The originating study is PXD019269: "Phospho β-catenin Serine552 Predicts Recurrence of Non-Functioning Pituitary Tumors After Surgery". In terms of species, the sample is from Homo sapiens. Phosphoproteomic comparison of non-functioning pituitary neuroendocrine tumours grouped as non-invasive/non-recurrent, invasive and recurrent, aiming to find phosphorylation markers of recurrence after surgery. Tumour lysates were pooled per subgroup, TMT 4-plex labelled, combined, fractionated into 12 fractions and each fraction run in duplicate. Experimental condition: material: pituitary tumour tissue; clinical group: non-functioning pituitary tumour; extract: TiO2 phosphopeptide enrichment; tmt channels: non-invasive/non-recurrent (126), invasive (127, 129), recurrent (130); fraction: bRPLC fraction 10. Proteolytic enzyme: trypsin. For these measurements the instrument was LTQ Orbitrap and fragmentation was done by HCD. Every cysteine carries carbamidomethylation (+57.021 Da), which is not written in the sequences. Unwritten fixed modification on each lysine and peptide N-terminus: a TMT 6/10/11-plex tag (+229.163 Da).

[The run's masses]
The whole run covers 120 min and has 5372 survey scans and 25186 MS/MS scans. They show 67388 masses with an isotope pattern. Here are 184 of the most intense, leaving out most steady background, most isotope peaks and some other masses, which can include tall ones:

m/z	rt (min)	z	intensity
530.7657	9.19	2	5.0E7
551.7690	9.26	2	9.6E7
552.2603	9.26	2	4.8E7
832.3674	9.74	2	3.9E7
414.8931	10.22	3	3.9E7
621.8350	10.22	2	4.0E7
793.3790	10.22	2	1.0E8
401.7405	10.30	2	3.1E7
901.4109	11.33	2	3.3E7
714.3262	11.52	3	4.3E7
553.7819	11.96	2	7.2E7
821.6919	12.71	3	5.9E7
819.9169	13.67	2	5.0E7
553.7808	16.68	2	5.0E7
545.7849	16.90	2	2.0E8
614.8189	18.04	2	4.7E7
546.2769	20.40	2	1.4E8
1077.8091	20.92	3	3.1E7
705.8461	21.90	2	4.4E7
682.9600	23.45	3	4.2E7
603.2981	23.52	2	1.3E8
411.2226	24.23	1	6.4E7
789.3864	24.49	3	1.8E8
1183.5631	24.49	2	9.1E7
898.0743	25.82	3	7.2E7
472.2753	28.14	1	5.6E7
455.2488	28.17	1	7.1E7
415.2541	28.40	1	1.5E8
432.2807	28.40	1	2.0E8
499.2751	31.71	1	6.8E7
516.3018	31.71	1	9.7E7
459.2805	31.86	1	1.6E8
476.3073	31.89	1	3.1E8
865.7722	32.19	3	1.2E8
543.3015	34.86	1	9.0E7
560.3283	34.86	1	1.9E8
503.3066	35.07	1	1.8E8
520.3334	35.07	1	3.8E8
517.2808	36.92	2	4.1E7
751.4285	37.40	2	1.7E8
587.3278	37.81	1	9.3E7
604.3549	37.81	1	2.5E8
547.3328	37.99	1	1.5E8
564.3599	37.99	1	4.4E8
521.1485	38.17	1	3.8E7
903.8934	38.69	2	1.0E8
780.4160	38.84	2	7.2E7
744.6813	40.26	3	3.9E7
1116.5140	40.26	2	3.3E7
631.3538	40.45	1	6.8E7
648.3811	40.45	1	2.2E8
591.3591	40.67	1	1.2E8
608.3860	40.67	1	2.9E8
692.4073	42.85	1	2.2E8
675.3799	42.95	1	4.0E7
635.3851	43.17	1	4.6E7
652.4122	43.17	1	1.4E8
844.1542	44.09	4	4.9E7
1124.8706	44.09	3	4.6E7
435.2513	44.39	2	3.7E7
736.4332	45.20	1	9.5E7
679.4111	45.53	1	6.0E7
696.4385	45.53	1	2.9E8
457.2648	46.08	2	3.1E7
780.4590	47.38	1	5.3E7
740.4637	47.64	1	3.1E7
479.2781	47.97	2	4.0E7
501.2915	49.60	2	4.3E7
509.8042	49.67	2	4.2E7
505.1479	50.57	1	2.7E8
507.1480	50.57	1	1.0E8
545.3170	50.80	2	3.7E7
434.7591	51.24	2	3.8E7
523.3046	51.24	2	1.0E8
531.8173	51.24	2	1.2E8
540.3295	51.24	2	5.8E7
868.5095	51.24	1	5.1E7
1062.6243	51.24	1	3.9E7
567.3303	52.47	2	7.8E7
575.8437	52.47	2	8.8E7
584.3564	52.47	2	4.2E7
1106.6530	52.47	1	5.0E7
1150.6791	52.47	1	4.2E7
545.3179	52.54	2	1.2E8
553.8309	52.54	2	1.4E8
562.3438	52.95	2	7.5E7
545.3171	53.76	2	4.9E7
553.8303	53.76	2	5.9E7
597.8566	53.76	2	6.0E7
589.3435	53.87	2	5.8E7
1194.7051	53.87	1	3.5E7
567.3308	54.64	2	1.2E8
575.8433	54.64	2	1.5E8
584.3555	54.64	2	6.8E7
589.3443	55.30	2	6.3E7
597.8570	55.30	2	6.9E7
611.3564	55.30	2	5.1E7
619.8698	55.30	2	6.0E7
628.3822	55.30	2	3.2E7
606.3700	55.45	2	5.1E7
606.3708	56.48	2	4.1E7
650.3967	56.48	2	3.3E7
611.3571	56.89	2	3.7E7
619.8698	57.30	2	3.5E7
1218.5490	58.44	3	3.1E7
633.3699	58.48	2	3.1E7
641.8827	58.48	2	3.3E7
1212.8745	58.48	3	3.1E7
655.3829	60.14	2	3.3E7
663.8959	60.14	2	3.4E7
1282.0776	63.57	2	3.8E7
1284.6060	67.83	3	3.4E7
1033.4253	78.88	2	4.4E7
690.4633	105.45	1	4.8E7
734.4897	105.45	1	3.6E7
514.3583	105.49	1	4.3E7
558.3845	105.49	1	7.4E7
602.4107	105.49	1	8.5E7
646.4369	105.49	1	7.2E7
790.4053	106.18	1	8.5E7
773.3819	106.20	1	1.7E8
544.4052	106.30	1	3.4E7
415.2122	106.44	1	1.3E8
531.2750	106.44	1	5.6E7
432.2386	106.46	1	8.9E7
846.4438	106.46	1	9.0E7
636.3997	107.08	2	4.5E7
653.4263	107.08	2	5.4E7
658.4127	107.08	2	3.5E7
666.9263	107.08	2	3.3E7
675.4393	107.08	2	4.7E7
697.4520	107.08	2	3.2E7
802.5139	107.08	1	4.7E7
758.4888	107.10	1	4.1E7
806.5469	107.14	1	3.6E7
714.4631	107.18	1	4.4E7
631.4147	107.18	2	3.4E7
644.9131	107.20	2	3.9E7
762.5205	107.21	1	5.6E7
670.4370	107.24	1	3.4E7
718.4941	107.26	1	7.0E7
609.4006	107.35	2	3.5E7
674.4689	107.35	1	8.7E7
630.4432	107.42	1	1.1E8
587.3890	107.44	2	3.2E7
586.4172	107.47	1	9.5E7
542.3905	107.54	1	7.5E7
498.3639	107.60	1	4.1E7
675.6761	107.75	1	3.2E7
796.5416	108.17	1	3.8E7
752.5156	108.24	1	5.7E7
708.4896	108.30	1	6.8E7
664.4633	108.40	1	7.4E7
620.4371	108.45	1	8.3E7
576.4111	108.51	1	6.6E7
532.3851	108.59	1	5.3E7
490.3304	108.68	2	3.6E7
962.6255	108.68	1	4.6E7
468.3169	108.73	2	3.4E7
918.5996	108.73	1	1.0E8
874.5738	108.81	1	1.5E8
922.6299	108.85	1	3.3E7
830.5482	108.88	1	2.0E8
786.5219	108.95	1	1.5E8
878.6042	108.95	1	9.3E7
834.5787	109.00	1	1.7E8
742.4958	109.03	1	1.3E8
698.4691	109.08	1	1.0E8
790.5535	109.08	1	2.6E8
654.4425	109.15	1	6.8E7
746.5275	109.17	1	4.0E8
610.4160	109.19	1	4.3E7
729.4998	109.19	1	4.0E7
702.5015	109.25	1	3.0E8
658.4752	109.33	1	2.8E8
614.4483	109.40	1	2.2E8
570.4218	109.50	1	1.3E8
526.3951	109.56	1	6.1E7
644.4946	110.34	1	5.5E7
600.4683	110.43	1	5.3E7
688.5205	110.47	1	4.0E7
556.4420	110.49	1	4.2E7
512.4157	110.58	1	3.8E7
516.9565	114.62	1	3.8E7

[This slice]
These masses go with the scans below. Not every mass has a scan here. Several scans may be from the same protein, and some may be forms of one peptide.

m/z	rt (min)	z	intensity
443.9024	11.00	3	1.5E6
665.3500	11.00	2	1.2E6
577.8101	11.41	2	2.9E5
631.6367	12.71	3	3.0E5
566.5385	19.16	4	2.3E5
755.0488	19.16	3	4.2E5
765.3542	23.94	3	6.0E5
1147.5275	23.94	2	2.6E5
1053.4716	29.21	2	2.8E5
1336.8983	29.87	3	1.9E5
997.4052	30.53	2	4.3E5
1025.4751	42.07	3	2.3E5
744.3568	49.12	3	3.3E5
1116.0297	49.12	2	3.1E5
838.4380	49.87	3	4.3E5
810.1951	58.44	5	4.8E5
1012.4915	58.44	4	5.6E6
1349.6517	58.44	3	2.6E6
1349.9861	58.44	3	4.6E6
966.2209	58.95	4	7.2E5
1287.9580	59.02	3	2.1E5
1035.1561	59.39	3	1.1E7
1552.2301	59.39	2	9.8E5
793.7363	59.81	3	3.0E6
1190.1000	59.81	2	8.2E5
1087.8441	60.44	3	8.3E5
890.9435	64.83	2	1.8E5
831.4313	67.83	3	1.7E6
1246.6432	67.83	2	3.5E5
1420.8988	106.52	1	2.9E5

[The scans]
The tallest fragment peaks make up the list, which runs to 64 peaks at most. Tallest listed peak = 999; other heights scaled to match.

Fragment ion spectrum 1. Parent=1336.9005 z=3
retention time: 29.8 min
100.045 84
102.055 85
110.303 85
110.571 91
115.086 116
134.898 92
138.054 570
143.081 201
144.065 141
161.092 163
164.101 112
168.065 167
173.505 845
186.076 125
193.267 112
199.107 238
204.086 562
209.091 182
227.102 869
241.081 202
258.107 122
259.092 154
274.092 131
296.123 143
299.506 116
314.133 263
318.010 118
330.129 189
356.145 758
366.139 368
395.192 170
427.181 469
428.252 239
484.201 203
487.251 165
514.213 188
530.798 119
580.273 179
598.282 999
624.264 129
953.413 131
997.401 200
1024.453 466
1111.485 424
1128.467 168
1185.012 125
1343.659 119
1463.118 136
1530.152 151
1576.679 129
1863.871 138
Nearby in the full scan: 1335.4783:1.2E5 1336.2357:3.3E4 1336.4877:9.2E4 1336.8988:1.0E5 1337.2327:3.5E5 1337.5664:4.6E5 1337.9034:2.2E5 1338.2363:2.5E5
Marked peaks: none
Rank 1: none found

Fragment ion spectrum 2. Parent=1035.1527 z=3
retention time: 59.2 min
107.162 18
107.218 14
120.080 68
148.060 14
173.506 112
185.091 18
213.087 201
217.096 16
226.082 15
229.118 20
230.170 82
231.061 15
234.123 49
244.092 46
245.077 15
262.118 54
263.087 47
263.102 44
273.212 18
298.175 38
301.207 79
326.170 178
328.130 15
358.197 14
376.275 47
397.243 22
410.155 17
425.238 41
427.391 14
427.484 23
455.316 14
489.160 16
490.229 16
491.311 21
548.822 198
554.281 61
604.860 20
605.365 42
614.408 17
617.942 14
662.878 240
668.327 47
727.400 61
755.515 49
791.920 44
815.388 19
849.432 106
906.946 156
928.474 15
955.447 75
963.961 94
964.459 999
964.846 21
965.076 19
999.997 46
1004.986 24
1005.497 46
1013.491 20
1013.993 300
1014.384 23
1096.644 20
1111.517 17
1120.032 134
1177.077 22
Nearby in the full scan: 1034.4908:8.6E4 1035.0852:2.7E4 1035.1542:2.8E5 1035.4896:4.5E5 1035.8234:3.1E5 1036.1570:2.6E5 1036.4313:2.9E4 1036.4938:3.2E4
Marked peaks: Imm-F = 120.080 | y1 = 148.060 | int(PD-CO) = 185.091 | int(PD) = 213.087 | int(EN-H2O) = 226.082 | int(DI) = 229.118 | whole tag = 230.170 | int(DD) = 231.061 | int(NF-CO) = 234.123 | int(EN) = 244.092 | y2-H2O = 245.077 | int(NF) = 262.118 | y2 = 263.087 | int(FD) = 263.102 | a1 = 273.212 | b1 = 301.207 | int(PDL) = 326.170 | y3 = 410.155 | int(VPDL) = 425.238 | int(PK) = 455.316 | int(VENF) = 490.229 | b5^2 = 491.311 | b6^2 = 548.822 | int(PDLVE) = 554.281 | b7^2 = 605.365 | b8^2 = 662.878 | int(PDLVEN) = 668.327 | b9^2 = 727.400 | b3 = 755.515 | b10^2 = 791.920 | b11^2 = 849.432 | b12^2 = 906.946 | b13-H2O^2 = 955.447 | b13^2 = 964.459 | b14-H2O^2 = 1004.986 | b14^2 = 1013.993 | b6 = 1096.644 | b16-NH3^2 = 1111.517 | b16^2 = 1120.032
Rank 1: APKPEDIDEEDDDVPDLVENFDE - 99%
From: Transcription factor BTF3 homolog 4 (BTF3L4, Q96K17)

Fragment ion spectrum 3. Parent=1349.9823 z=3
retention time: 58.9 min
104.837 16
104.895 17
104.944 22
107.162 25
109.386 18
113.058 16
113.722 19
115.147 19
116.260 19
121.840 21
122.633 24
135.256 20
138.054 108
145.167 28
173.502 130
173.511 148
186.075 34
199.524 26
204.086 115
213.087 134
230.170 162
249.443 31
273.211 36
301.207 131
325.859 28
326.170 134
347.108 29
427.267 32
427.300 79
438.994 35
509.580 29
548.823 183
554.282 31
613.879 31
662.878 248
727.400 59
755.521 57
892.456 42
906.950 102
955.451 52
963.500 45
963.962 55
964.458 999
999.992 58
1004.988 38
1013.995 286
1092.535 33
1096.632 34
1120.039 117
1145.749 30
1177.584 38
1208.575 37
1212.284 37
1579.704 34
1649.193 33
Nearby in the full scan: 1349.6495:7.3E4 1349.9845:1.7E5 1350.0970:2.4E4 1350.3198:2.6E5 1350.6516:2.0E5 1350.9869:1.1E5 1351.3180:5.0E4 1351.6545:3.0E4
Marked peaks: int(PD) = 213.087 | whole tag = 230.170 | a1 = 273.211 | b1 = 301.207 | int(PDL) = 326.170 | b6^2 = 548.823 | int(PDLVE) = 554.282 | b8^2 = 662.878 | b9^2 = 727.400 | b3 = 755.521 | y6 = 892.456 | b12^2 = 906.950 | b13-H2O^2 = 955.451 | y7 = 963.500 | b13^2 = 964.458 | b14-H2O^2 = 1004.988 | b14^2 = 1013.995 | y8 = 1092.535 | b6 = 1096.632 | b16^2 = 1120.039 | y12-H2O = 1579.704
Rank 1: APKPEDIDEEDDDVPDLVENFDEASKN[Deamidated]EAN - 45%; APKPEDIDEEDDDVPDLVENFDEASKNEAN[Deamidated] - 40%
Same sequence; the site is what is uncertain.
From: Transcription factor BTF3 homolog 4 (BTF3L4, Q96K17)

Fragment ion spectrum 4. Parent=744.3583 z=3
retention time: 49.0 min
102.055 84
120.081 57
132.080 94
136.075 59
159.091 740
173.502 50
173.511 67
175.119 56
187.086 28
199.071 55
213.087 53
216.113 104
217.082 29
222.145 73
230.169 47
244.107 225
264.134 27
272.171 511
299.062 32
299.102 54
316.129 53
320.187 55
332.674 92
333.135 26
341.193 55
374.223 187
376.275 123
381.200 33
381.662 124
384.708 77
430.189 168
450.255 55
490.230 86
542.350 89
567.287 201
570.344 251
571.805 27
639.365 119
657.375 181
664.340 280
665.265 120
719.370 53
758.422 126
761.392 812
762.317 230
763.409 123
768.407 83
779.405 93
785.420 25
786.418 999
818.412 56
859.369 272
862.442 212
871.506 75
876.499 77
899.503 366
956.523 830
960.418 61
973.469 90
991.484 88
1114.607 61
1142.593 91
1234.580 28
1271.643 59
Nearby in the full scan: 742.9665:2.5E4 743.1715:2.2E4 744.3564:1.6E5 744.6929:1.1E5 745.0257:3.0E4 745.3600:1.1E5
Marked peaks: Imm-E = 102.055 | Imm-W = 159.091 | y1 = 175.119 | int(SE-H2O) = 199.071 | int(GW-CO) = 216.113 | int(SE) = 217.082 | whole tag = 230.169 | int(GW) = 244.107 | y2 = 272.171 | int(WE) = 316.129 | y6-H3PO4^2 = 332.674 | y5^2 = 333.135 | y3-H3PO4 = 341.193 | b2 = 374.223 | y7-H3PO4^2 = 381.200 | y6^2 = 381.662 | y7^2 = 430.189 | a4 = 542.350 | y5-H3PO4 = 567.287 | b4 = 570.344 | b5-H2O = 639.365 | b5 = 657.375 | y6-H3PO4 = 664.340 | y5 = 665.265 | a6 = 758.422 | y7-H3PO4 = 761.392 | y6 = 762.317 | b6-H2O = 768.407 | b6 = 786.418 | y7 = 859.369 | y8-H3PO4 = 862.442 | a7 = 871.506 | b7 = 899.503 | b8 = 956.523 | y8 = 960.418 | y9-H3PO4 = 991.484 | a9 = 1114.607 | b9 = 1142.593 | y11-H3PO4 = 1234.580 | b10 = 1271.643
Rank 1: GSPVSEIGWETPPPES[Phospho]PR - 99%
From: Beta-1-syntrophin (SNTB1, Q13884)

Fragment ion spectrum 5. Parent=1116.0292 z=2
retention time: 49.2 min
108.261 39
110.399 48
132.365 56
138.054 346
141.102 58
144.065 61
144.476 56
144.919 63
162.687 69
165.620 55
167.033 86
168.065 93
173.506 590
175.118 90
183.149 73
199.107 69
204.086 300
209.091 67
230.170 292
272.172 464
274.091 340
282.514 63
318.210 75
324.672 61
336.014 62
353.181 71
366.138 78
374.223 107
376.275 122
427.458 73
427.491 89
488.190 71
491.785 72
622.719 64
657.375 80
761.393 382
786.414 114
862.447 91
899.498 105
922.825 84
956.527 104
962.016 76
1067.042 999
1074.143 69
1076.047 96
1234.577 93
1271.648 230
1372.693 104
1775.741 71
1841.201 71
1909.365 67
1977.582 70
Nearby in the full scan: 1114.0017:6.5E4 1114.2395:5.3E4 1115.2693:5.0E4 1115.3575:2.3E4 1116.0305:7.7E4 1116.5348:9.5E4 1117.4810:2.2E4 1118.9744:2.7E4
The same neutral mass as scan 4, in a different charge state and at about the same time. The peaks in common include scan 4's b2, b5, b6, b7, b8, b10, y1 and y2.
Marked peaks: y1 = 175.118 | int(TP) = 199.107 | whole tag = 230.170 | y2 = 272.172 | b2 = 374.223 | b5 = 657.375 | y7-H3PO4 = 761.393 | b6 = 786.414 | y8-H3PO4 = 862.447 | b7 = 899.498 | b8 = 956.527 | prec-H3PO4^2 = 1067.042 | y11-H3PO4 = 1234.577 | b10 = 1271.648 | b11 = 1372.693
Rank 1: GSPVSEIGWETPPPES[Phospho]PR - 99%
From: Beta-1-syntrophin (SNTB1, Q13884)

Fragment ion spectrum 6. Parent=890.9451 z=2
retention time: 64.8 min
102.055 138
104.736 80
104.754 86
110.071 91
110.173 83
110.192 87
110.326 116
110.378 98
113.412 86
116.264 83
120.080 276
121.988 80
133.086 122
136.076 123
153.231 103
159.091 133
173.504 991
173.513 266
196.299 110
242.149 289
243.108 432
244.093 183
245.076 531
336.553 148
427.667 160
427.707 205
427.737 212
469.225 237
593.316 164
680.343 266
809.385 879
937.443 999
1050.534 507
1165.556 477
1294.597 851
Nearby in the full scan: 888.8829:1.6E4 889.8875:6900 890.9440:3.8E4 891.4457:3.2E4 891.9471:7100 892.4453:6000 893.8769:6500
Marked peaks: Imm-E = 102.055 | Imm-F = 120.080 | int(QI) = 242.149 | y2-H2O = 243.108 | y2-NH3 = 244.093 | int(DE) = 245.076 | b3 = 593.316 | b4 = 680.343 | b5 = 809.385 | b6 = 937.443 | b7 = 1050.534 | b8 = 1165.556 | b9 = 1294.597
Rank 1: DFTSEQIDEILQN - 99%
From: Sodium/potassium-transporting ATPase subunit alpha-3 (ATP1A3, P13637)

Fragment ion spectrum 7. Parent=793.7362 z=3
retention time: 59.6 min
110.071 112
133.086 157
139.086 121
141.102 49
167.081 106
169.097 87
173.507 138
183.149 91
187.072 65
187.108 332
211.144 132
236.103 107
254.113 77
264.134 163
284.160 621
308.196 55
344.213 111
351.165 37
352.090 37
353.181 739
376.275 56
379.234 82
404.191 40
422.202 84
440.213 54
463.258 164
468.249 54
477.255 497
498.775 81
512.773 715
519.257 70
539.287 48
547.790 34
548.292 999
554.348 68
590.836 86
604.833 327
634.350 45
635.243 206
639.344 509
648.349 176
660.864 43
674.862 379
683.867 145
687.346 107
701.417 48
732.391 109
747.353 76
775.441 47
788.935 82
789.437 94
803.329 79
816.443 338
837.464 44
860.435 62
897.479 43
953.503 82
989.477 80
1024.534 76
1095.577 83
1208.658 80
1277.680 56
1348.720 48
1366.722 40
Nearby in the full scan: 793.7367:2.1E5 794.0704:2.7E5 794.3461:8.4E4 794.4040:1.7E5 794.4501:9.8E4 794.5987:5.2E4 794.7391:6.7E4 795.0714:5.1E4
Marked peaks: Imm-H = 110.071 | y2-H2O = 169.097 | int(PL-CO) = 183.149 | y2 = 187.108 | int(PL) = 211.144 | y3 = 284.160 | int(PLP) = 308.196 | b1 = 344.213 | int(PSS[Phospho]) = 352.090 | y4-H3PO4 = 353.181 | int(APLP) = 379.234 | y5-H3PO4 = 440.213 | b6-H2O^2 = 468.249 | b6^2 = 477.255 | b7^2 = 512.773 | b8-H2O^2 = 539.287 | b8^2 = 548.292 | b3 = 554.348 | b9^2 = 604.833 | y6 = 635.243 | b10-H2O^2 = 639.344 | b10^2 = 648.349 | b11-H2O^2 = 674.862 | b11^2 = 683.867 | b4 = 701.417 | b12^2 = 732.391 | b13^2 = 788.935 | b13^2+i = 789.437 | y8 = 803.329 | b5 = 816.443 | b14^2 = 837.464 | b6 = 953.503 | b7 = 1024.534 | b8 = 1095.577 | b9 = 1208.658 | b10-H2O = 1277.680 | b11-H2O = 1348.720 | b11 = 1366.722
Rank 1: NPLFDHAALSAPLPAPSS[Phospho]PPA - 95%
From: Neural proliferation differentiation and control protein 1 (NPDC1, Q9NQX5)

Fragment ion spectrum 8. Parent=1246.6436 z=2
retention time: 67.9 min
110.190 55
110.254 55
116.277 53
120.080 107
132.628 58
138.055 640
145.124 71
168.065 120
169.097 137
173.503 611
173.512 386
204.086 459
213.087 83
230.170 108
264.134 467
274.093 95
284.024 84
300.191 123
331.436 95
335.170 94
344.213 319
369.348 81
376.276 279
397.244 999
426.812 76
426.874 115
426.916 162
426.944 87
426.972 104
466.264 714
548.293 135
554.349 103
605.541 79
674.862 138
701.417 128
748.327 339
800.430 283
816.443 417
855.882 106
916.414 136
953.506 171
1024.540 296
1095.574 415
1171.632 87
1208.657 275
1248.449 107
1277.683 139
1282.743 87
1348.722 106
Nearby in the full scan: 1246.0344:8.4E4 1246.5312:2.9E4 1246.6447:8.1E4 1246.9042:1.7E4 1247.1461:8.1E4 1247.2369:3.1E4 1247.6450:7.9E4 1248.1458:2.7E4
Against scan 7, the neutral mass is about 113.09 Da heavier. The peaks in common include scan 7's b1, b3, b4, b5, b6, b7, b8 and b9. Shifted by that mass: scan 7's y2 to 300.191 (y3 here), y3 to 397.244 (y4 here), y6 to 748.327 (y7 here), y8 to 916.414 (y9 here).
Marked peaks: Imm-F = 120.080 | int(AP) = 169.097 | whole tag = 230.170 | y3 = 300.191 | b1 = 344.213 | y4 = 397.244 | y5-H3PO4 = 466.264 | b3 = 554.349 | b11-H2O^2 = 674.862 | b4 = 701.417 | y7 = 748.327 | b5 = 816.443 | y9 = 916.414 | b6 = 953.506 | b7 = 1024.540 | b8 = 1095.574 | b9 = 1208.657 | b10-H2O = 1277.683 | b11-H2O = 1348.722
Rank 1: NPLFDHAALSAPLPAPSS[Phospho]PPAL - 95%
From: Neural proliferation differentiation and control protein 1 (NPDC1, Q9NQX5)

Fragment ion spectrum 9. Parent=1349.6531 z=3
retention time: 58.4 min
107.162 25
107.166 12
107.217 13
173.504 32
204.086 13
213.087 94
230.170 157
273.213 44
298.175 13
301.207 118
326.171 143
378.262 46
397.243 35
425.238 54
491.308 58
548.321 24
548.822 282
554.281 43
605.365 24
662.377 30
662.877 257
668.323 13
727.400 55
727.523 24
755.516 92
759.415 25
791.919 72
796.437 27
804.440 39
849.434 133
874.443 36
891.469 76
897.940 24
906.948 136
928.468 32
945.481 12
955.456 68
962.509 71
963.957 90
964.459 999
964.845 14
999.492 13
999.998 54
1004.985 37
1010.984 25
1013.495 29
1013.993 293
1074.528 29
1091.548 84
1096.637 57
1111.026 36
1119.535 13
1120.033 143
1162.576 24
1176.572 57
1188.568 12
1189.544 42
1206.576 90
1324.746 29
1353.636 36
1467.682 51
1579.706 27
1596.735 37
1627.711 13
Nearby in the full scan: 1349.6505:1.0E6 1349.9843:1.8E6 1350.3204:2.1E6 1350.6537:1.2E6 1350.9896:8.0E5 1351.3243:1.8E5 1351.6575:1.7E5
Relative to scan 2, the neutral mass is about 943.50 Da heavier. Recurring here: scan 2's b8^2, b9^2, b10^2, b11^2, b12^2, b13^2, b14^2 and b16^2. Shifted by that mass: that scan's y1 to 1091.548 (y8 here), y2 to 1206.576 (y9 here), y3 to 1353.636 (y10 here).
Marked peaks: int(PD) = 213.087 | whole tag = 230.170 | a1 = 273.213 | b1 = 301.207 | int(PDL) = 326.171 | b3^2 = 378.262 | int(VPDL) = 425.238 | b5^2 = 491.308 | b6^2 = 548.822 | int(PDLVE) = 554.281 | b7^2 = 605.365 | b8^2 = 662.877 | y10-H2O^2 = 668.323 | b9^2 = 727.400 | a3 = 727.523 | b3 = 755.516 | b10^2 = 791.919 | int(PKPED) = 796.437 | y5 = 804.440 | b11^2 = 849.434 | y6-NH3 = 874.443 | y6 = 891.469 | b12-H2O^2 = 897.940 | b12^2 = 906.948 | y7-NH3 = 945.481 | b13-H2O^2 = 955.456 | y7 = 962.509 | b13^2 = 964.459 | b14-H2O^2 = 1004.985 | y16^2 = 1010.984 | b14^2 = 1013.993 | y8-NH3 = 1074.528 | y8 = 1091.548 | b6 = 1096.637 | b16-H2O^2 = 1111.026 | b16^2 = 1120.033 | b17^2 = 1176.572 | y9-H2O = 1188.568 | y9-NH3 = 1189.544 | y9 = 1206.576 | b8 = 1324.746 | y10 = 1353.636 | y11 = 1467.682 | y12-NH3 = 1579.706 | y12 = 1596.735
Rank 1: APKPEDIDEEDDDVPDLVENFDEASKNEAN - 99%
From: Transcription factor BTF3 homolog 4 (BTF3L4, Q96K17)

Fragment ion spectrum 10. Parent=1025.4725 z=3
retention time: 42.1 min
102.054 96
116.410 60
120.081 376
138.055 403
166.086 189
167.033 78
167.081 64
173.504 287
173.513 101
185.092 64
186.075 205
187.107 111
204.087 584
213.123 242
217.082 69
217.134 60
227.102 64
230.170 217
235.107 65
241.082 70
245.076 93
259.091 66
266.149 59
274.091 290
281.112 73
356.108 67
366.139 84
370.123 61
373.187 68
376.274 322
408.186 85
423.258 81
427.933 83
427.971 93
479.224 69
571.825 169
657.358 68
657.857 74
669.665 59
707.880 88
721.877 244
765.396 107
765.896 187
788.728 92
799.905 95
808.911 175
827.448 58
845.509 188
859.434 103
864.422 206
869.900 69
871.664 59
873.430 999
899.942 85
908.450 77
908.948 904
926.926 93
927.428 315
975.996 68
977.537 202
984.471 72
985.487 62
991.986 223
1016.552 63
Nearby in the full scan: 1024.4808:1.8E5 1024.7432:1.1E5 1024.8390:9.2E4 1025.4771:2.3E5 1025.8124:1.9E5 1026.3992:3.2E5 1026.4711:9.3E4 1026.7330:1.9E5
Marked peaks: Imm-E = 102.054 | Imm-F = 120.081 | whole tag = 230.170 | b3^2 = 423.258 | b6^2 = 571.825 | b8^2 = 657.358 | b8^2+i = 657.857 | b9^2 = 721.877 | b10^2 = 765.396 | b10^2+i = 765.896 | b11-H2O^2 = 799.905 | b11^2 = 808.911 | b3 = 845.509 | b12-H2O^2 = 864.422 | b12^2 = 873.430 | b13-H2O^2 = 899.942 | b13^2 = 908.948 | b15-H3PO4^2 = 991.986
Rank 1: EKEPAEGNESSEAPS[Phospho]PVNAM[Oxidation]NSFV - 75%; EKEPAEGNESS[Phospho]EAPSPVNAM[Oxidation]NSFV - 10%
Same sequence; the site is what is uncertain.
From: Neuronal cell adhesion molecule (NRCAM, Q92823)

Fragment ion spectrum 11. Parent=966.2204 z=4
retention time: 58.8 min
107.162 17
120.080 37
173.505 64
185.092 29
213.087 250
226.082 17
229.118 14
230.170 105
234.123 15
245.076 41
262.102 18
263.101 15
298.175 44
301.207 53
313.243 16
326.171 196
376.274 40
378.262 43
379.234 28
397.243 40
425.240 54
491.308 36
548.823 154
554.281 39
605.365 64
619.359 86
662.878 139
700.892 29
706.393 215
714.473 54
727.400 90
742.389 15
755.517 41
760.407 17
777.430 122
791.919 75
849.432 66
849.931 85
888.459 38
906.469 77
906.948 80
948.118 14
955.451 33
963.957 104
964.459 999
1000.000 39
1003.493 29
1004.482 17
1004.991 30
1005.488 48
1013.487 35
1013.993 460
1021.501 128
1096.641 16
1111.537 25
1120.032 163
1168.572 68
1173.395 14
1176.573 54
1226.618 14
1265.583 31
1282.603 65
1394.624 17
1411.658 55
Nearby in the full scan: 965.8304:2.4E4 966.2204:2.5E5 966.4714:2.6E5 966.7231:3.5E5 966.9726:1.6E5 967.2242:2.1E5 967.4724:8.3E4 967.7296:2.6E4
Against scan 9, this peptide measures about 185.08 Da lighter. Recurring here: that scan's b9^2, b10^2, b11^2, b12^2, b13^2, b14^2, b16^2 and b17^2. Moved by the same mass: that scan's y5 to 619.359 (y3 here), y6 to 706.393 (y4 here), y7 to 777.430 (y5 here), y8 to 906.469 (y6 here), y9 to 1021.501 (y7 here).
Marked peaks: Imm-F = 120.080 | int(PD-CO) = 185.092 | int(PD) = 213.087 | int(DI) = 229.118 | whole tag = 230.170 | y2-NH3 = 245.076 | y2 = 262.102 | int(FD) = 263.101 | b1 = 301.207 | int(PDL) = 326.171 | b3^2 = 378.262 | int(VPDL) = 425.240 | b5^2 = 491.308 | b6^2 = 548.823 | int(PDLVE) = 554.281 | b7^2 = 605.365 | y3 = 619.359 | b8^2 = 662.878 | y4 = 706.393 | b9^2 = 727.400 | b3 = 755.517 | y5-NH3 = 760.407 | y5 = 777.430 | b10^2 = 791.919 | b11^2 = 849.432 | b11^2+i = 849.931 | y6-H2O = 888.459 | y6 = 906.469 | b12^2 = 906.948 | b13-H2O^2 = 955.451 | b13^2 = 964.459 | y7-H2O = 1003.493 | b14-H2O^2 = 1004.991 | b14-NH3^2 = 1005.488 | b14^2 = 1013.993 | y7 = 1021.501 | b6 = 1096.641 | b16^2 = 1120.032 | y8 = 1168.572 | b17^2 = 1176.573 | y9-NH3 = 1265.583 | y9 = 1282.603 | y10-NH3 = 1394.624 | y10 = 1411.658
Rank 1: APKPEDIDEEDDDVPDLVENFDEASKNE - 99%
From: Transcription factor BTF3 homolog 4 (BTF3L4, Q96K17)

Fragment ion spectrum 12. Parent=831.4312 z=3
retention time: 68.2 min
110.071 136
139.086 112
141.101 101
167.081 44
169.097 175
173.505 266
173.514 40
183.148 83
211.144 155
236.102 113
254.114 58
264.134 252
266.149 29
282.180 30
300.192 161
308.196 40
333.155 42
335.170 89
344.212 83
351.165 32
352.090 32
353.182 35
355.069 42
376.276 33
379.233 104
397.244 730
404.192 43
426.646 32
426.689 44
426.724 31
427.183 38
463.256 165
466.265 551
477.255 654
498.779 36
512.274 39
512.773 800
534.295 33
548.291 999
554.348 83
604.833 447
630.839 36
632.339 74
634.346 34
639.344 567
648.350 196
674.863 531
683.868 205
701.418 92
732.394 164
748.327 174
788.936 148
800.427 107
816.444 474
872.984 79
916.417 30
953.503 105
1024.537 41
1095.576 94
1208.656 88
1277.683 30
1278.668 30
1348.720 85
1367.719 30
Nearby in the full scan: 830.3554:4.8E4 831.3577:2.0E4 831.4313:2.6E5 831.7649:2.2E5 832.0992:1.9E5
Same neutral mass as scan 8, at another charge and at about the same time. Recurring here: scan 8's b6, b7, b8, b9, y3, y4, y7 and y9.
Marked peaks: Imm-H = 110.071 | int(AP-CO) = 141.101 | int(AP) = 169.097 | int(PL-CO) = 183.148 | int(PL) = 211.144 | int(PAP) = 266.149 | y3-H2O = 282.180 | y3 = 300.192 | int(PLP) = 308.196 | b1 = 344.212 | int(PSS[Phospho]) = 352.090 | int(PAPS) = 353.182 | y4-H2O = 379.233 | y4 = 397.244 | y5-H3PO4 = 466.265 | b6^2 = 477.255 | b7^2 = 512.773 | b8^2 = 548.291 | b3 = 554.348 | b9^2 = 604.833 | b10-H2O^2 = 639.344 | b10^2 = 648.350 | b11-H2O^2 = 674.863 | b11^2 = 683.868 | b4 = 701.418 | b12^2 = 732.394 | y7 = 748.327 | b13^2 = 788.936 | b5 = 816.444 | b15^2 = 872.984 | y9 = 916.417 | b6 = 953.503 | b7 = 1024.537 | b8 = 1095.576 | b9 = 1208.656 | b10-H2O = 1277.683 | b10-NH3 = 1278.668 | b11-H2O = 1348.720
Rank 1: NPLFDHAALSAPLPAPSS[Phospho]PPAL - 95%
From: Neural proliferation differentiation and control protein 1 (NPDC1, Q9NQX5)

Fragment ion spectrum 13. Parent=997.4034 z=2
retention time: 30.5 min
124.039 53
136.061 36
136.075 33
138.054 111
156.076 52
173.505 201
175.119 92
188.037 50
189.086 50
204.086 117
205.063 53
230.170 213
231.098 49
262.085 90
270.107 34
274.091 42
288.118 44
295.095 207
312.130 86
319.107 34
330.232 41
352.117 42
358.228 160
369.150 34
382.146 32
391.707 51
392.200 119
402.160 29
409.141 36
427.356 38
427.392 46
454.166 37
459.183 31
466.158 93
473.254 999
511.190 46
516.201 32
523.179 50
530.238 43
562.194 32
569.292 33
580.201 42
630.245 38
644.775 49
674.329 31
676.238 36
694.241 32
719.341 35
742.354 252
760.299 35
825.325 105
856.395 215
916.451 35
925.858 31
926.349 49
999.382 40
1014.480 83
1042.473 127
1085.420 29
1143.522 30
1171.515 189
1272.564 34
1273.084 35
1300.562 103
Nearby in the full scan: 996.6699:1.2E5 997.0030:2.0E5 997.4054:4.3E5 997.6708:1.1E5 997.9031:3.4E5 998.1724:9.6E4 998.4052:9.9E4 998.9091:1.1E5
Marked peaks: int(GM[Oxidation]) = 205.063 | whole tag = 230.170 | y2-CH4SO = 231.098 | int(GGM[Oxidation]) = 262.085 | int(DPG) = 270.107 | y3-CH4SO = 288.118 | y2 = 295.095 | int(GGGM[Oxidation]) = 319.107 | a1 = 330.232 | y3 = 352.117 | b1 = 358.228 | y5-CH4SO = 402.160 | y4 = 409.141 | y6-CH4SO = 459.183 | y5 = 466.158 | b2 = 473.254 | y7-CH4SO = 516.201 | y6 = 523.179 | y7-H2O = 562.194 | y7 = 580.201 | y9-CH4SO = 630.245 | y9-H2O = 676.238 | y9 = 694.241 | b5 = 742.354 | b6 = 856.395 | a7 = 1014.480 | b7 = 1042.473 | a8 = 1143.522 | b8 = 1171.515 | a9 = 1272.564 | b9 = 1300.562
Rank 1: QDPGDNWEEGGGGGGGM[Oxidation]E - 99%
From: Protein CDV3 homolog (CDV3, Q9UKY7)

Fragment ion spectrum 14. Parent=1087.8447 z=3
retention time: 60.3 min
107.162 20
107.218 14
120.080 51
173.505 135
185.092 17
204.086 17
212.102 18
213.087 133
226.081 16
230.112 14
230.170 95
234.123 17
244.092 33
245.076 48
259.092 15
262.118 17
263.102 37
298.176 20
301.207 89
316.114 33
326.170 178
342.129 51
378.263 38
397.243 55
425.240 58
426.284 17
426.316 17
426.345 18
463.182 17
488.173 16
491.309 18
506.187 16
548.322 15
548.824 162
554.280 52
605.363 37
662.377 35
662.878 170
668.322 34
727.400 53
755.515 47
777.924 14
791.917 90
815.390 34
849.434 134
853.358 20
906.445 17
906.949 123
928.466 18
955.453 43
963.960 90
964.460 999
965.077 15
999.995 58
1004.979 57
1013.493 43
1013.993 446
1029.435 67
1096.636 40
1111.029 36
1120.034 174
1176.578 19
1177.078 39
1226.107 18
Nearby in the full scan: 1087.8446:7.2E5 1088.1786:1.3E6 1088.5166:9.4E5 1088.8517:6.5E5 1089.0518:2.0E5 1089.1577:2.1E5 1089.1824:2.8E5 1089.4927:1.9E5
Relative to scan 2, this peptide measures about 158.08 Da heavier. Shared peaks include scan 2's b8^2, b9^2, b10^2, b11^2, b12^2, b13^2, b14^2 and b16^2.
Marked peaks: Imm-F = 120.080 | int(PD-CO) = 185.092 | int(PD) = 213.087 | int(EN-H2O) = 226.081 | whole tag = 230.170 | int(NF-CO) = 234.123 | int(EN) = 244.092 | int(ED) = 245.076 | int(EE) = 259.092 | int(NF) = 262.118 | int(FD) = 263.102 | b1 = 301.207 | int(DEA) = 316.114 | int(PDL) = 326.170 | int(PED) = 342.129 | b3^2 = 378.263 | int(VPDL) = 425.240 | int(FDEA) = 463.182 | b5^2 = 491.309 | int(ENFD) = 506.187 | b6^2 = 548.824 | int(PDLVE) = 554.280 | b7^2 = 605.363 | b8^2 = 662.878 | int(PDLVEN) = 668.322 | b9^2 = 727.400 | b3 = 755.515 | b10^2 = 791.917 | b11^2 = 849.434 | b12^2 = 906.949 | b13-H2O^2 = 955.453 | b13^2 = 964.460 | b14^2 = 1013.993 | b6 = 1096.636 | b16-H2O^2 = 1111.029 | b16^2 = 1120.034 | b17^2 = 1176.578 | b17^2+i = 1177.078 | b18^2 = 1226.107
Rank 1: APKPEDIDEEDDDVPDLVENFDEAS - 99%
From: Transcription factor BTF3 homolog 4 (BTF3L4, Q96K17)

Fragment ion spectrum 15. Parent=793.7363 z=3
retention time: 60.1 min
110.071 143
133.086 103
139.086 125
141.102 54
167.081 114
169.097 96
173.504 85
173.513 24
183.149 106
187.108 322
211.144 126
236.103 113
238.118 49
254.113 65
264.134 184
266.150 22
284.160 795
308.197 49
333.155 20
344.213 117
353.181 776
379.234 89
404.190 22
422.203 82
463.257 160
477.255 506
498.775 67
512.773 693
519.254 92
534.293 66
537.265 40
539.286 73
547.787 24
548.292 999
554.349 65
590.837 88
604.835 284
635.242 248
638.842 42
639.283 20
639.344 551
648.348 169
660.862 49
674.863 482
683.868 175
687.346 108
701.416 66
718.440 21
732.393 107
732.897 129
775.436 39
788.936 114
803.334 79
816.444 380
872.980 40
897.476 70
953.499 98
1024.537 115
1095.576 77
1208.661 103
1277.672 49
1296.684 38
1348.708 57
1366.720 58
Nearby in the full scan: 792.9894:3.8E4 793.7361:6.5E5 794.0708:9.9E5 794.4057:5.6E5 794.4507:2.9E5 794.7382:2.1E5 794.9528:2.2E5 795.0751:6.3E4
The same precursor as scan 7. Recurring here: scan 7's b11, b11^2, b12^2, b13^2, y2, y3, y6 and y8.
Marked peaks: Imm-H = 110.071 | y2-H2O = 169.097 | int(PL-CO) = 183.149 | y2 = 187.108 | int(PL) = 211.144 | y3-H2O = 266.150 | y3 = 284.160 | int(PLP) = 308.197 | b1 = 344.213 | y4-H3PO4 = 353.181 | int(APLP) = 379.234 | b6^2 = 477.255 | b7^2 = 512.773 | y6-H3PO4 = 537.265 | b8-H2O^2 = 539.286 | b8^2 = 548.292 | b3 = 554.349 | b9^2 = 604.835 | y6 = 635.242 | b10-H2O^2 = 639.344 | b10^2 = 648.348 | b11-H2O^2 = 674.863 | b11^2 = 683.868 | b4 = 701.416 | b12^2 = 732.393 | b12^2+i = 732.897 | b13^2 = 788.936 | y8 = 803.334 | b5 = 816.444 | b15^2 = 872.980 | b6 = 953.499 | b7 = 1024.537 | b8 = 1095.576 | b9 = 1208.661 | b10-H2O = 1277.672 | b11-H2O = 1348.708 | b11 = 1366.720
Rank 1: NPLFDHAALSAPLPAPSS[Phospho]PPA - 95%
From: Neural proliferation differentiation and control protein 1 (NPDC1, Q9NQX5)

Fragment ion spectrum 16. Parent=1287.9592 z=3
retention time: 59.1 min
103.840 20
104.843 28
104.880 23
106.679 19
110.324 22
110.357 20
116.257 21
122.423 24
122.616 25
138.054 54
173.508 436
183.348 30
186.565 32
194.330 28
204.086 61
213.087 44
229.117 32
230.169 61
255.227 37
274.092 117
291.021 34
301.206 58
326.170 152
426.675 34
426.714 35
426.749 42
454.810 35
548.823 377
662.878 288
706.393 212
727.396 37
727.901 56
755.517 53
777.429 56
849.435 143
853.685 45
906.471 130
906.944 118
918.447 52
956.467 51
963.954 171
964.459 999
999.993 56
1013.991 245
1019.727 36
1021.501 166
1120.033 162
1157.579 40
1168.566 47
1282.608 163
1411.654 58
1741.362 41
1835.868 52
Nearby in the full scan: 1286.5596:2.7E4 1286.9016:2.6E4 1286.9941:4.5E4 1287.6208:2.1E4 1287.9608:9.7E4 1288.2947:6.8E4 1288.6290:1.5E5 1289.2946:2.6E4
Same neutral mass as scan 11, at another charge and at about the same time. Shared peaks include scan 11's b16^2, y4, y5, y6, y7, y8, y9 and y10.
Marked peaks: int(PD) = 213.087 | int(DI) = 229.117 | whole tag = 230.169 | b1 = 301.206 | int(PDL) = 326.170 | b6^2 = 548.823 | b8^2 = 662.878 | y4 = 706.393 | b9^2 = 727.396 | b9^2+i = 727.901 | b3 = 755.517 | y5 = 777.429 | b11^2 = 849.435 | y6 = 906.471 | b12^2 = 906.944 | y14^2 = 918.447 | b13^2 = 964.459 | b14^2 = 1013.991 | y7 = 1021.501 | b16^2 = 1120.033 | y8 = 1168.566 | y9 = 1282.608 | y10 = 1411.654 | y14 = 1835.868
Rank 1: APKPEDIDEEDDDVPDLVENFDEASKNE - 99%
From: Transcription factor BTF3 homolog 4 (BTF3L4, Q96K17)

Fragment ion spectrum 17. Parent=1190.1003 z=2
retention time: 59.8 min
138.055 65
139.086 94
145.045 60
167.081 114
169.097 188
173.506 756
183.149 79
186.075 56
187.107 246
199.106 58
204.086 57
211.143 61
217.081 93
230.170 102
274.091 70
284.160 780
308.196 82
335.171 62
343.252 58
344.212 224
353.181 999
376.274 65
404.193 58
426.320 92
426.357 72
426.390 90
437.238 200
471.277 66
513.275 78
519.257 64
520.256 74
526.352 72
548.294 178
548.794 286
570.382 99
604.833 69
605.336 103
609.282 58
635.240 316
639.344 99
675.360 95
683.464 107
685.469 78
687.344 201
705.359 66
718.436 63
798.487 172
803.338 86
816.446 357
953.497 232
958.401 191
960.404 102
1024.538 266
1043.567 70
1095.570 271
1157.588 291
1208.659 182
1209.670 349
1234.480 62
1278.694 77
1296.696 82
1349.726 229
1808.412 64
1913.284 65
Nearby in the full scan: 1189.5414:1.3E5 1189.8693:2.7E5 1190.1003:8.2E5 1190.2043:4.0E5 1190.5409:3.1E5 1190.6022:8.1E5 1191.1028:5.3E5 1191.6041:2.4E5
The same neutral mass as scan 7, in a different charge state and at about the same time. Shared peaks include that scan's b6, b7, b8, b9, y2, y3, y6 and y8.
Marked peaks: y2-H2O = 169.097 | int(PL-CO) = 183.149 | y2 = 187.107 | int(PL) = 211.143 | whole tag = 230.170 | y3 = 284.160 | int(PLP) = 308.196 | b1 = 344.212 | y4-H3PO4 = 353.181 | a3 = 526.352 | y6 = 635.240 | b10-H2O^2 = 639.344 | b11-NH3^2 = 675.360 | y8-H3PO4 = 705.359 | y8 = 803.338 | b5 = 816.446 | b6 = 953.497 | b7 = 1024.538 | b8 = 1095.570 | b9 = 1208.659
Rank 1: NPLFDHAALSAPLPAPSS[Phospho]PPA - 95%; NPLFDHAALSAPLPAPS[Phospho]SPPA - 5%
Same sequence; the site is what is uncertain.
From: Neural proliferation differentiation and control protein 1 (NPDC1, Q9NQX5)

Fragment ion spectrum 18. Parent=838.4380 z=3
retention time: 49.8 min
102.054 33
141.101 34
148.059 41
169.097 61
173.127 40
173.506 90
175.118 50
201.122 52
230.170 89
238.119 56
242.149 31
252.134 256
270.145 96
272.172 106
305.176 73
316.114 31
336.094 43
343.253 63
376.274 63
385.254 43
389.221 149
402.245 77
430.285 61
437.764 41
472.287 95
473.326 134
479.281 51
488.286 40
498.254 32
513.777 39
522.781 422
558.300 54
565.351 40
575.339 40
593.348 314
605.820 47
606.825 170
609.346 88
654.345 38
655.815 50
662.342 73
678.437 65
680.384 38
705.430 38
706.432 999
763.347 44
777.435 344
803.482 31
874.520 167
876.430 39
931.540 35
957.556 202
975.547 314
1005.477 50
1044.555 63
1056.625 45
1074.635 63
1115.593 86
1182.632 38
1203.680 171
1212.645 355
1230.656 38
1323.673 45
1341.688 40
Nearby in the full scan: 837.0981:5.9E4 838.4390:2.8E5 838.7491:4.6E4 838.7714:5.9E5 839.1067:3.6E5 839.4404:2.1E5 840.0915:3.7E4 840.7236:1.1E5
Marked peaks: Imm-E = 102.054 | int(PA-CO) = 141.101 | int(PA) = 169.097 | int(TV-CO) = 173.127 | y1 = 175.118 | int(TV) = 201.122 | whole tag = 230.170 | int(PAT-H2O) = 252.134 | int(PAT) = 270.145 | y2 = 272.172 | y5^2 = 305.176 | int(PAS[Phospho]) = 336.094 | b1 = 343.253 | y3 = 385.254 | y7^2 = 389.221 | b2 = 430.285 | y4 = 472.287 | int(PATVE) = 498.254 | y10-H3PO4^2 = 522.781 | y11-H3PO4^2 = 558.300 | a3 = 565.351 | b3-H2O = 575.339 | b3 = 593.348 | y12-H3PO4^2 = 606.825 | y5 = 609.346 | y12^2 = 655.815 | a4 = 678.437 | y6 = 680.384 | b4 = 706.432 | y7 = 777.435 | b5 = 803.482 | b6 = 874.520 | b7-H2O = 957.556 | y10-H3PO4 = 1044.555 | b8-H2O = 1056.625 | b8 = 1074.635 | y11-H3PO4 = 1115.593 | b9 = 1203.680 | y12-H3PO4 = 1212.645 | y13-H3PO4 = 1341.688
Rank 1: LSYLPATVEPAS[Phospho]PTPAHSLPR - 95%
From: Sphingosine kinase 2 (SPHK2, Q9NRA0)

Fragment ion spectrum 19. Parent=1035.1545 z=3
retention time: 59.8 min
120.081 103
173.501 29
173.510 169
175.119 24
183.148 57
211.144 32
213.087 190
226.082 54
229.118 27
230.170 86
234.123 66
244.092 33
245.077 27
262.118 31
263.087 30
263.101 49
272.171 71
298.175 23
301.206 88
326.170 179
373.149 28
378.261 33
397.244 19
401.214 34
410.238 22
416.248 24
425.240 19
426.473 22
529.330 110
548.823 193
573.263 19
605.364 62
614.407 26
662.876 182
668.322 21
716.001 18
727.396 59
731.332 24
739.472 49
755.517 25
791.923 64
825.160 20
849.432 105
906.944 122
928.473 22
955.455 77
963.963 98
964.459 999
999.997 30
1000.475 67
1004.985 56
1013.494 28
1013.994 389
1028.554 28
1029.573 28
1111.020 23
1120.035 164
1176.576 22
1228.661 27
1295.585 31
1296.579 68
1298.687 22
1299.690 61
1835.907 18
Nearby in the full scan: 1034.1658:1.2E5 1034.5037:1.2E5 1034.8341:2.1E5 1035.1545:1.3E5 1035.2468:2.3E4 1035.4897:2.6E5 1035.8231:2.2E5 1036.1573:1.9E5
Same precursor as scan 2. The peaks in common include scan 2's b9^2, b10^2, b11^2, b12^2, b13^2, b14^2, b16^2 and y2.
Marked peaks: Imm-F = 120.081 | int(PD) = 213.087 | int(EN-H2O) = 226.082 | int(DI) = 229.118 | whole tag = 230.170 | int(NF-CO) = 234.123 | int(EN) = 244.092 | y2-H2O = 245.077 | int(NF) = 262.118 | y2 = 263.087 | int(FD) = 263.101 | b1 = 301.206 | int(PDL) = 326.170 | b3^2 = 378.261 | int(VPDL) = 425.240 | b6^2 = 548.823 | b7^2 = 605.364 | b8^2 = 662.876 | int(PDLVEN) = 668.322 | b9^2 = 727.396 | b3 = 755.517 | b10^2 = 791.923 | b11^2 = 849.432 | b12^2 = 906.944 | b13-H2O^2 = 955.455 | b13^2 = 964.459 | b14-H2O^2 = 1004.985 | b14^2 = 1013.994 | b16-H2O^2 = 1111.020 | b16^2 = 1120.035 | b17^2 = 1176.576
Rank 1: APKPEDIDEEDDDVPDLVENFDE - 99%
From: Transcription factor BTF3 homolog 4 (BTF3L4, Q96K17)

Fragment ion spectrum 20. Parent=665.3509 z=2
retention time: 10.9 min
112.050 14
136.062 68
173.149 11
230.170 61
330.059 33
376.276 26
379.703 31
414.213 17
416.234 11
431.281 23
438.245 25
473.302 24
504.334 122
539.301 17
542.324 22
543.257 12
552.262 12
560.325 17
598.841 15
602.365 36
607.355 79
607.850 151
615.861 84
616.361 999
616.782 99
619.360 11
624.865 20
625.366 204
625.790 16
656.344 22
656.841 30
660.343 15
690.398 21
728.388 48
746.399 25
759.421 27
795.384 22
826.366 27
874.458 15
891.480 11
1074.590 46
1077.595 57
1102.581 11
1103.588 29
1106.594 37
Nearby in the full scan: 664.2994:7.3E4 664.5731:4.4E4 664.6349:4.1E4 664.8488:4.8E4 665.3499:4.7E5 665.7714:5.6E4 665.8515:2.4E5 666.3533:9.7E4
Marked peaks: whole tag = 230.170 | y1 = 376.276 | b2 = 473.302 | y3 = 504.334 | b3-H3PO4 = 542.324 | prec-H3PO4^2 = 616.361 | y4 = 619.360 | prec-H2O^2 = 656.344 | prec-NH3^2 = 656.841 | y5 = 690.398 | b5-H3PO4 = 728.388 | y6-H3PO4 = 759.421 | b5 = 826.366
Rank 1: SRS[Phospho]ADGAK - 95%
From: Optineurin (OPTN, Q96CV9)

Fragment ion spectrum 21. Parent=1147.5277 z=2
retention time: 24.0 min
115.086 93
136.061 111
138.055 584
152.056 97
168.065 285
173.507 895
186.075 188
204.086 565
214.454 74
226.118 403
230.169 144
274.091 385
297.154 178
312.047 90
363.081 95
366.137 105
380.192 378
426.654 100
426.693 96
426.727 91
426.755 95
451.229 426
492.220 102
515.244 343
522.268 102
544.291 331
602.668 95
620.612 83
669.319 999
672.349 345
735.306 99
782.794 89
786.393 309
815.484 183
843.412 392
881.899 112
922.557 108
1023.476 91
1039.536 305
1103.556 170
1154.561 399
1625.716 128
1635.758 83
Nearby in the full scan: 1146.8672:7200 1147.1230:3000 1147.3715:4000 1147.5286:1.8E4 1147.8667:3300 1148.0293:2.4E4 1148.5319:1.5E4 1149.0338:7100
Marked peaks: whole tag = 230.169 | int(PQA) = 297.154 | int(PGPQ) = 380.192 | int(PGPQA) = 451.229 | y5 = 515.244 | int(PGPQAA) = 522.268 | b3 = 544.291 | y7 = 669.319 | b4 = 672.349 | b5 = 786.393 | b6 = 843.412 | b8 = 1039.536 | b9 = 1154.561 | b14 = 1625.716
Rank 1: NAEQNGPVDGQGDNPGPQAAE - 90%
From: Heat shock 70 kDa protein 4 (HSPA4, P34932)

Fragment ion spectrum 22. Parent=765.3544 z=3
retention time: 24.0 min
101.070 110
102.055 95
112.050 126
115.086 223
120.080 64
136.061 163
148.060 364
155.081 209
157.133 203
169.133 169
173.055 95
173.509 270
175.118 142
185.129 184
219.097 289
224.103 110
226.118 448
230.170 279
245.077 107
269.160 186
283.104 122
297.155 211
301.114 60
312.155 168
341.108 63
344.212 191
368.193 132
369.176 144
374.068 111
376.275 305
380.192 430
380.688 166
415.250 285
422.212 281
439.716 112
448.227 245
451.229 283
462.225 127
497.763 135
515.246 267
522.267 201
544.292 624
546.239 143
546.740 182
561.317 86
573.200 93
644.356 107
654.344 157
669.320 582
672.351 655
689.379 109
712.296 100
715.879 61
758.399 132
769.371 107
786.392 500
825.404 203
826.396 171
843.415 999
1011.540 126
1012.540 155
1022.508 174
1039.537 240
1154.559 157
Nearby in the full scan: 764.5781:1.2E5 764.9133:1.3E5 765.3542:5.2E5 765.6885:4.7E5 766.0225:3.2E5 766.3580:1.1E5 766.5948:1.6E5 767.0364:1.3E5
The same neutral mass as scan 21, in a different charge state and at about the same time. Recurring here: scan 21's b3, b4, b5, b6, b8, b9, y5 and y7.
Marked peaks: Imm-Q = 101.070 | Imm-E = 102.055 | y1 = 148.060 | int(GP) = 155.081 | int(DG) = 173.055 | y2 = 219.097 | int(PQ) = 226.118 | whole tag = 230.170 | int(PQA) = 297.155 | int(DGQ) = 301.114 | int(PVD) = 312.155 | b1 = 344.212 | int(NGPV) = 368.193 | int(GPVD) = 369.176 | int(PGPQ) = 380.192 | b2 = 415.250 | int(PGPQA) = 451.229 | y5 = 515.246 | int(PGPQAA) = 522.267 | b3 = 544.292 | a4 = 644.356 | b4-H2O = 654.344 | y7 = 669.320 | b4 = 672.351 | a5 = 758.399 | b5-NH3 = 769.371 | b5 = 786.392 | b6-H2O = 825.404 | b6-NH3 = 826.396 | b6 = 843.415 | a8 = 1011.540 | a8+i = 1012.540 | b8-NH3 = 1022.508 | b8 = 1039.537 | b9 = 1154.559
Rank 1: NAEQNGPVDGQGDNPGPQAAE - 99%
From: Heat shock 70 kDa protein 4 (HSPA4, P34932)

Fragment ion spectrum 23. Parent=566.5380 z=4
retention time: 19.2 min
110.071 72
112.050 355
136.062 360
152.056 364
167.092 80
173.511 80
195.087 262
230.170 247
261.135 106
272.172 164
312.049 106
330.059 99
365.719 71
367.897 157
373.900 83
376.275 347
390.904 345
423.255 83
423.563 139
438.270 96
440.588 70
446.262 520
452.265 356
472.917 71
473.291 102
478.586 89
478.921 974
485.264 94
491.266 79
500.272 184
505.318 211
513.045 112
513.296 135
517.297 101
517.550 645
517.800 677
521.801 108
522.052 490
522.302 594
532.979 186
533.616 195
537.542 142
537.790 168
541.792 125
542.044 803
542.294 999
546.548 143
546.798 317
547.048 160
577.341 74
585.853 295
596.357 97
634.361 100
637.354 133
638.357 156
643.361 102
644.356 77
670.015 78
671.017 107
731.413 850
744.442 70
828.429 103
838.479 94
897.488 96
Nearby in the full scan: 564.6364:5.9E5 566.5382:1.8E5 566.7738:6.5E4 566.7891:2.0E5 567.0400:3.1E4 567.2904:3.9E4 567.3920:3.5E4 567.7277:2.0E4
Marked peaks: whole tag = 230.170 | b6^3 = 367.897 | y1 = 376.275 | b7^3 = 423.563 | b5^2 = 473.291 | y2 = 505.318 | prec-H3PO4^4 = 542.044 | prec-H3PO4^4+i = 542.294 | b7-H3PO4^2 = 585.853 | y3 = 634.361 | y4 = 731.413 | y6-H3PO4 = 897.488
Rank 1: GEATKRS[Phospho]PS[Phospho]PEEK - 98%
From: DnaJ homolog subfamily B member 2 (DNAJB2, P25686)

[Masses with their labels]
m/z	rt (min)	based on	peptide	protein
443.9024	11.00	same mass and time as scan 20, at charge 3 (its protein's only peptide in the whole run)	SRS[Phospho]ADGAK	OPTN (rests on one peptide)
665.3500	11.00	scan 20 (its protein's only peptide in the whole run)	SRS[Phospho]ADGAK	OPTN (rests on one peptide)
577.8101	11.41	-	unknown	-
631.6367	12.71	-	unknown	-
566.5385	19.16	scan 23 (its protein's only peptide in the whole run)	GEATKRS[Phospho]PS[Phospho]PEEK	DNAJB2 (rests on one peptide)
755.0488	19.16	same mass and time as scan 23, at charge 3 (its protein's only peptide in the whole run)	GEATKRS[Phospho]PS[Phospho]PEEK	DNAJB2 (rests on one peptide)
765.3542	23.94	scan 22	NAEQNGPVDGQGDNPGPQAAE	HSPA4
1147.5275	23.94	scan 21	NAEQNGPVDGQGDNPGPQAAE	HSPA4
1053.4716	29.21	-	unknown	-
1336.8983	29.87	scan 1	unknown	-
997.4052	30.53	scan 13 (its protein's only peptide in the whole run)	QDPGDNWEEGGGGGGGM[Oxidation]E	CDV3 (rests on one peptide)
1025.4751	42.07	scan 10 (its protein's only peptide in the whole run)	EKEPAEGNESSEAPS[Phospho]PVNAM[Oxidation]NSFV (site uncertain)	NRCAM (rests on one peptide)
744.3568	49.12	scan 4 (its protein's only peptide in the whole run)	GSPVSEIGWETPPPES[Phospho]PR	SNTB1 (rests on one peptide)
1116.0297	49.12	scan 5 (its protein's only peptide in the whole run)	GSPVSEIGWETPPPES[Phospho]PR	SNTB1 (rests on one peptide)
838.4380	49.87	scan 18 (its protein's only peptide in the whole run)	LSYLPATVEPAS[Phospho]PTPAHSLPR	SPHK2 (rests on one peptide)
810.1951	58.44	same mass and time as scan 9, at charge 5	APKPEDIDEEDDDVPDLVENFDEASKNEAN	BTF3L4
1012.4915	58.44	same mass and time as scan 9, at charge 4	APKPEDIDEEDDDVPDLVENFDEASKNEAN	BTF3L4
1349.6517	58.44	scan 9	APKPEDIDEEDDDVPDLVENFDEASKNEAN	BTF3L4
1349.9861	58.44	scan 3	APKPEDIDEEDDDVPDLVENFDEASKN[Deamidated]EAN (site uncertain)	BTF3L4
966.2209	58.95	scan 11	APKPEDIDEEDDDVPDLVENFDEASKNE	BTF3L4
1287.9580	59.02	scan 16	APKPEDIDEEDDDVPDLVENFDEASKNE	BTF3L4
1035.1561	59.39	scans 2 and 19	APKPEDIDEEDDDVPDLVENFDE	BTF3L4
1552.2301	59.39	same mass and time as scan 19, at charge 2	APKPEDIDEEDDDVPDLVENFDE	BTF3L4
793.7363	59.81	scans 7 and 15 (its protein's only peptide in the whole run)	NPLFDHAALSAPLPAPSS[Phospho]PPA	NPDC1 (rests on one peptide)
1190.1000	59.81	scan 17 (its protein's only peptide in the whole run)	NPLFDHAALSAPLPAPSS[Phospho]PPA (site uncertain)	NPDC1 (rests on one peptide)
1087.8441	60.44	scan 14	APKPEDIDEEDDDVPDLVENFDEAS	BTF3L4
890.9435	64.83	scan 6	DFTSEQIDEILQN	ATP1A3
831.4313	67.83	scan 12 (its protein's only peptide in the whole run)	NPLFDHAALSAPLPAPSS[Phospho]PPAL	NPDC1 (rests on one peptide)
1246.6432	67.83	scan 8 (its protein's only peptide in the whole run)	NPLFDHAALSAPLPAPSS[Phospho]PPAL	NPDC1 (rests on one peptide)
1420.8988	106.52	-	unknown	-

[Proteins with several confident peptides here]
- Scans 2, 3, 9, 11, 14, 16 and 19: 4 peptides of Transcription factor BTF3 homolog 4 (BTF3L4, Q96K17). These scans cover residues 129-158 of its 158 residues.
- Scans 7, 8, 12, 15 and 17: 2 peptides of Neural proliferation differentiation and control protein 1 (NPDC1, Q9NQX5). These scans cover residues 303-324 of its 325 residues.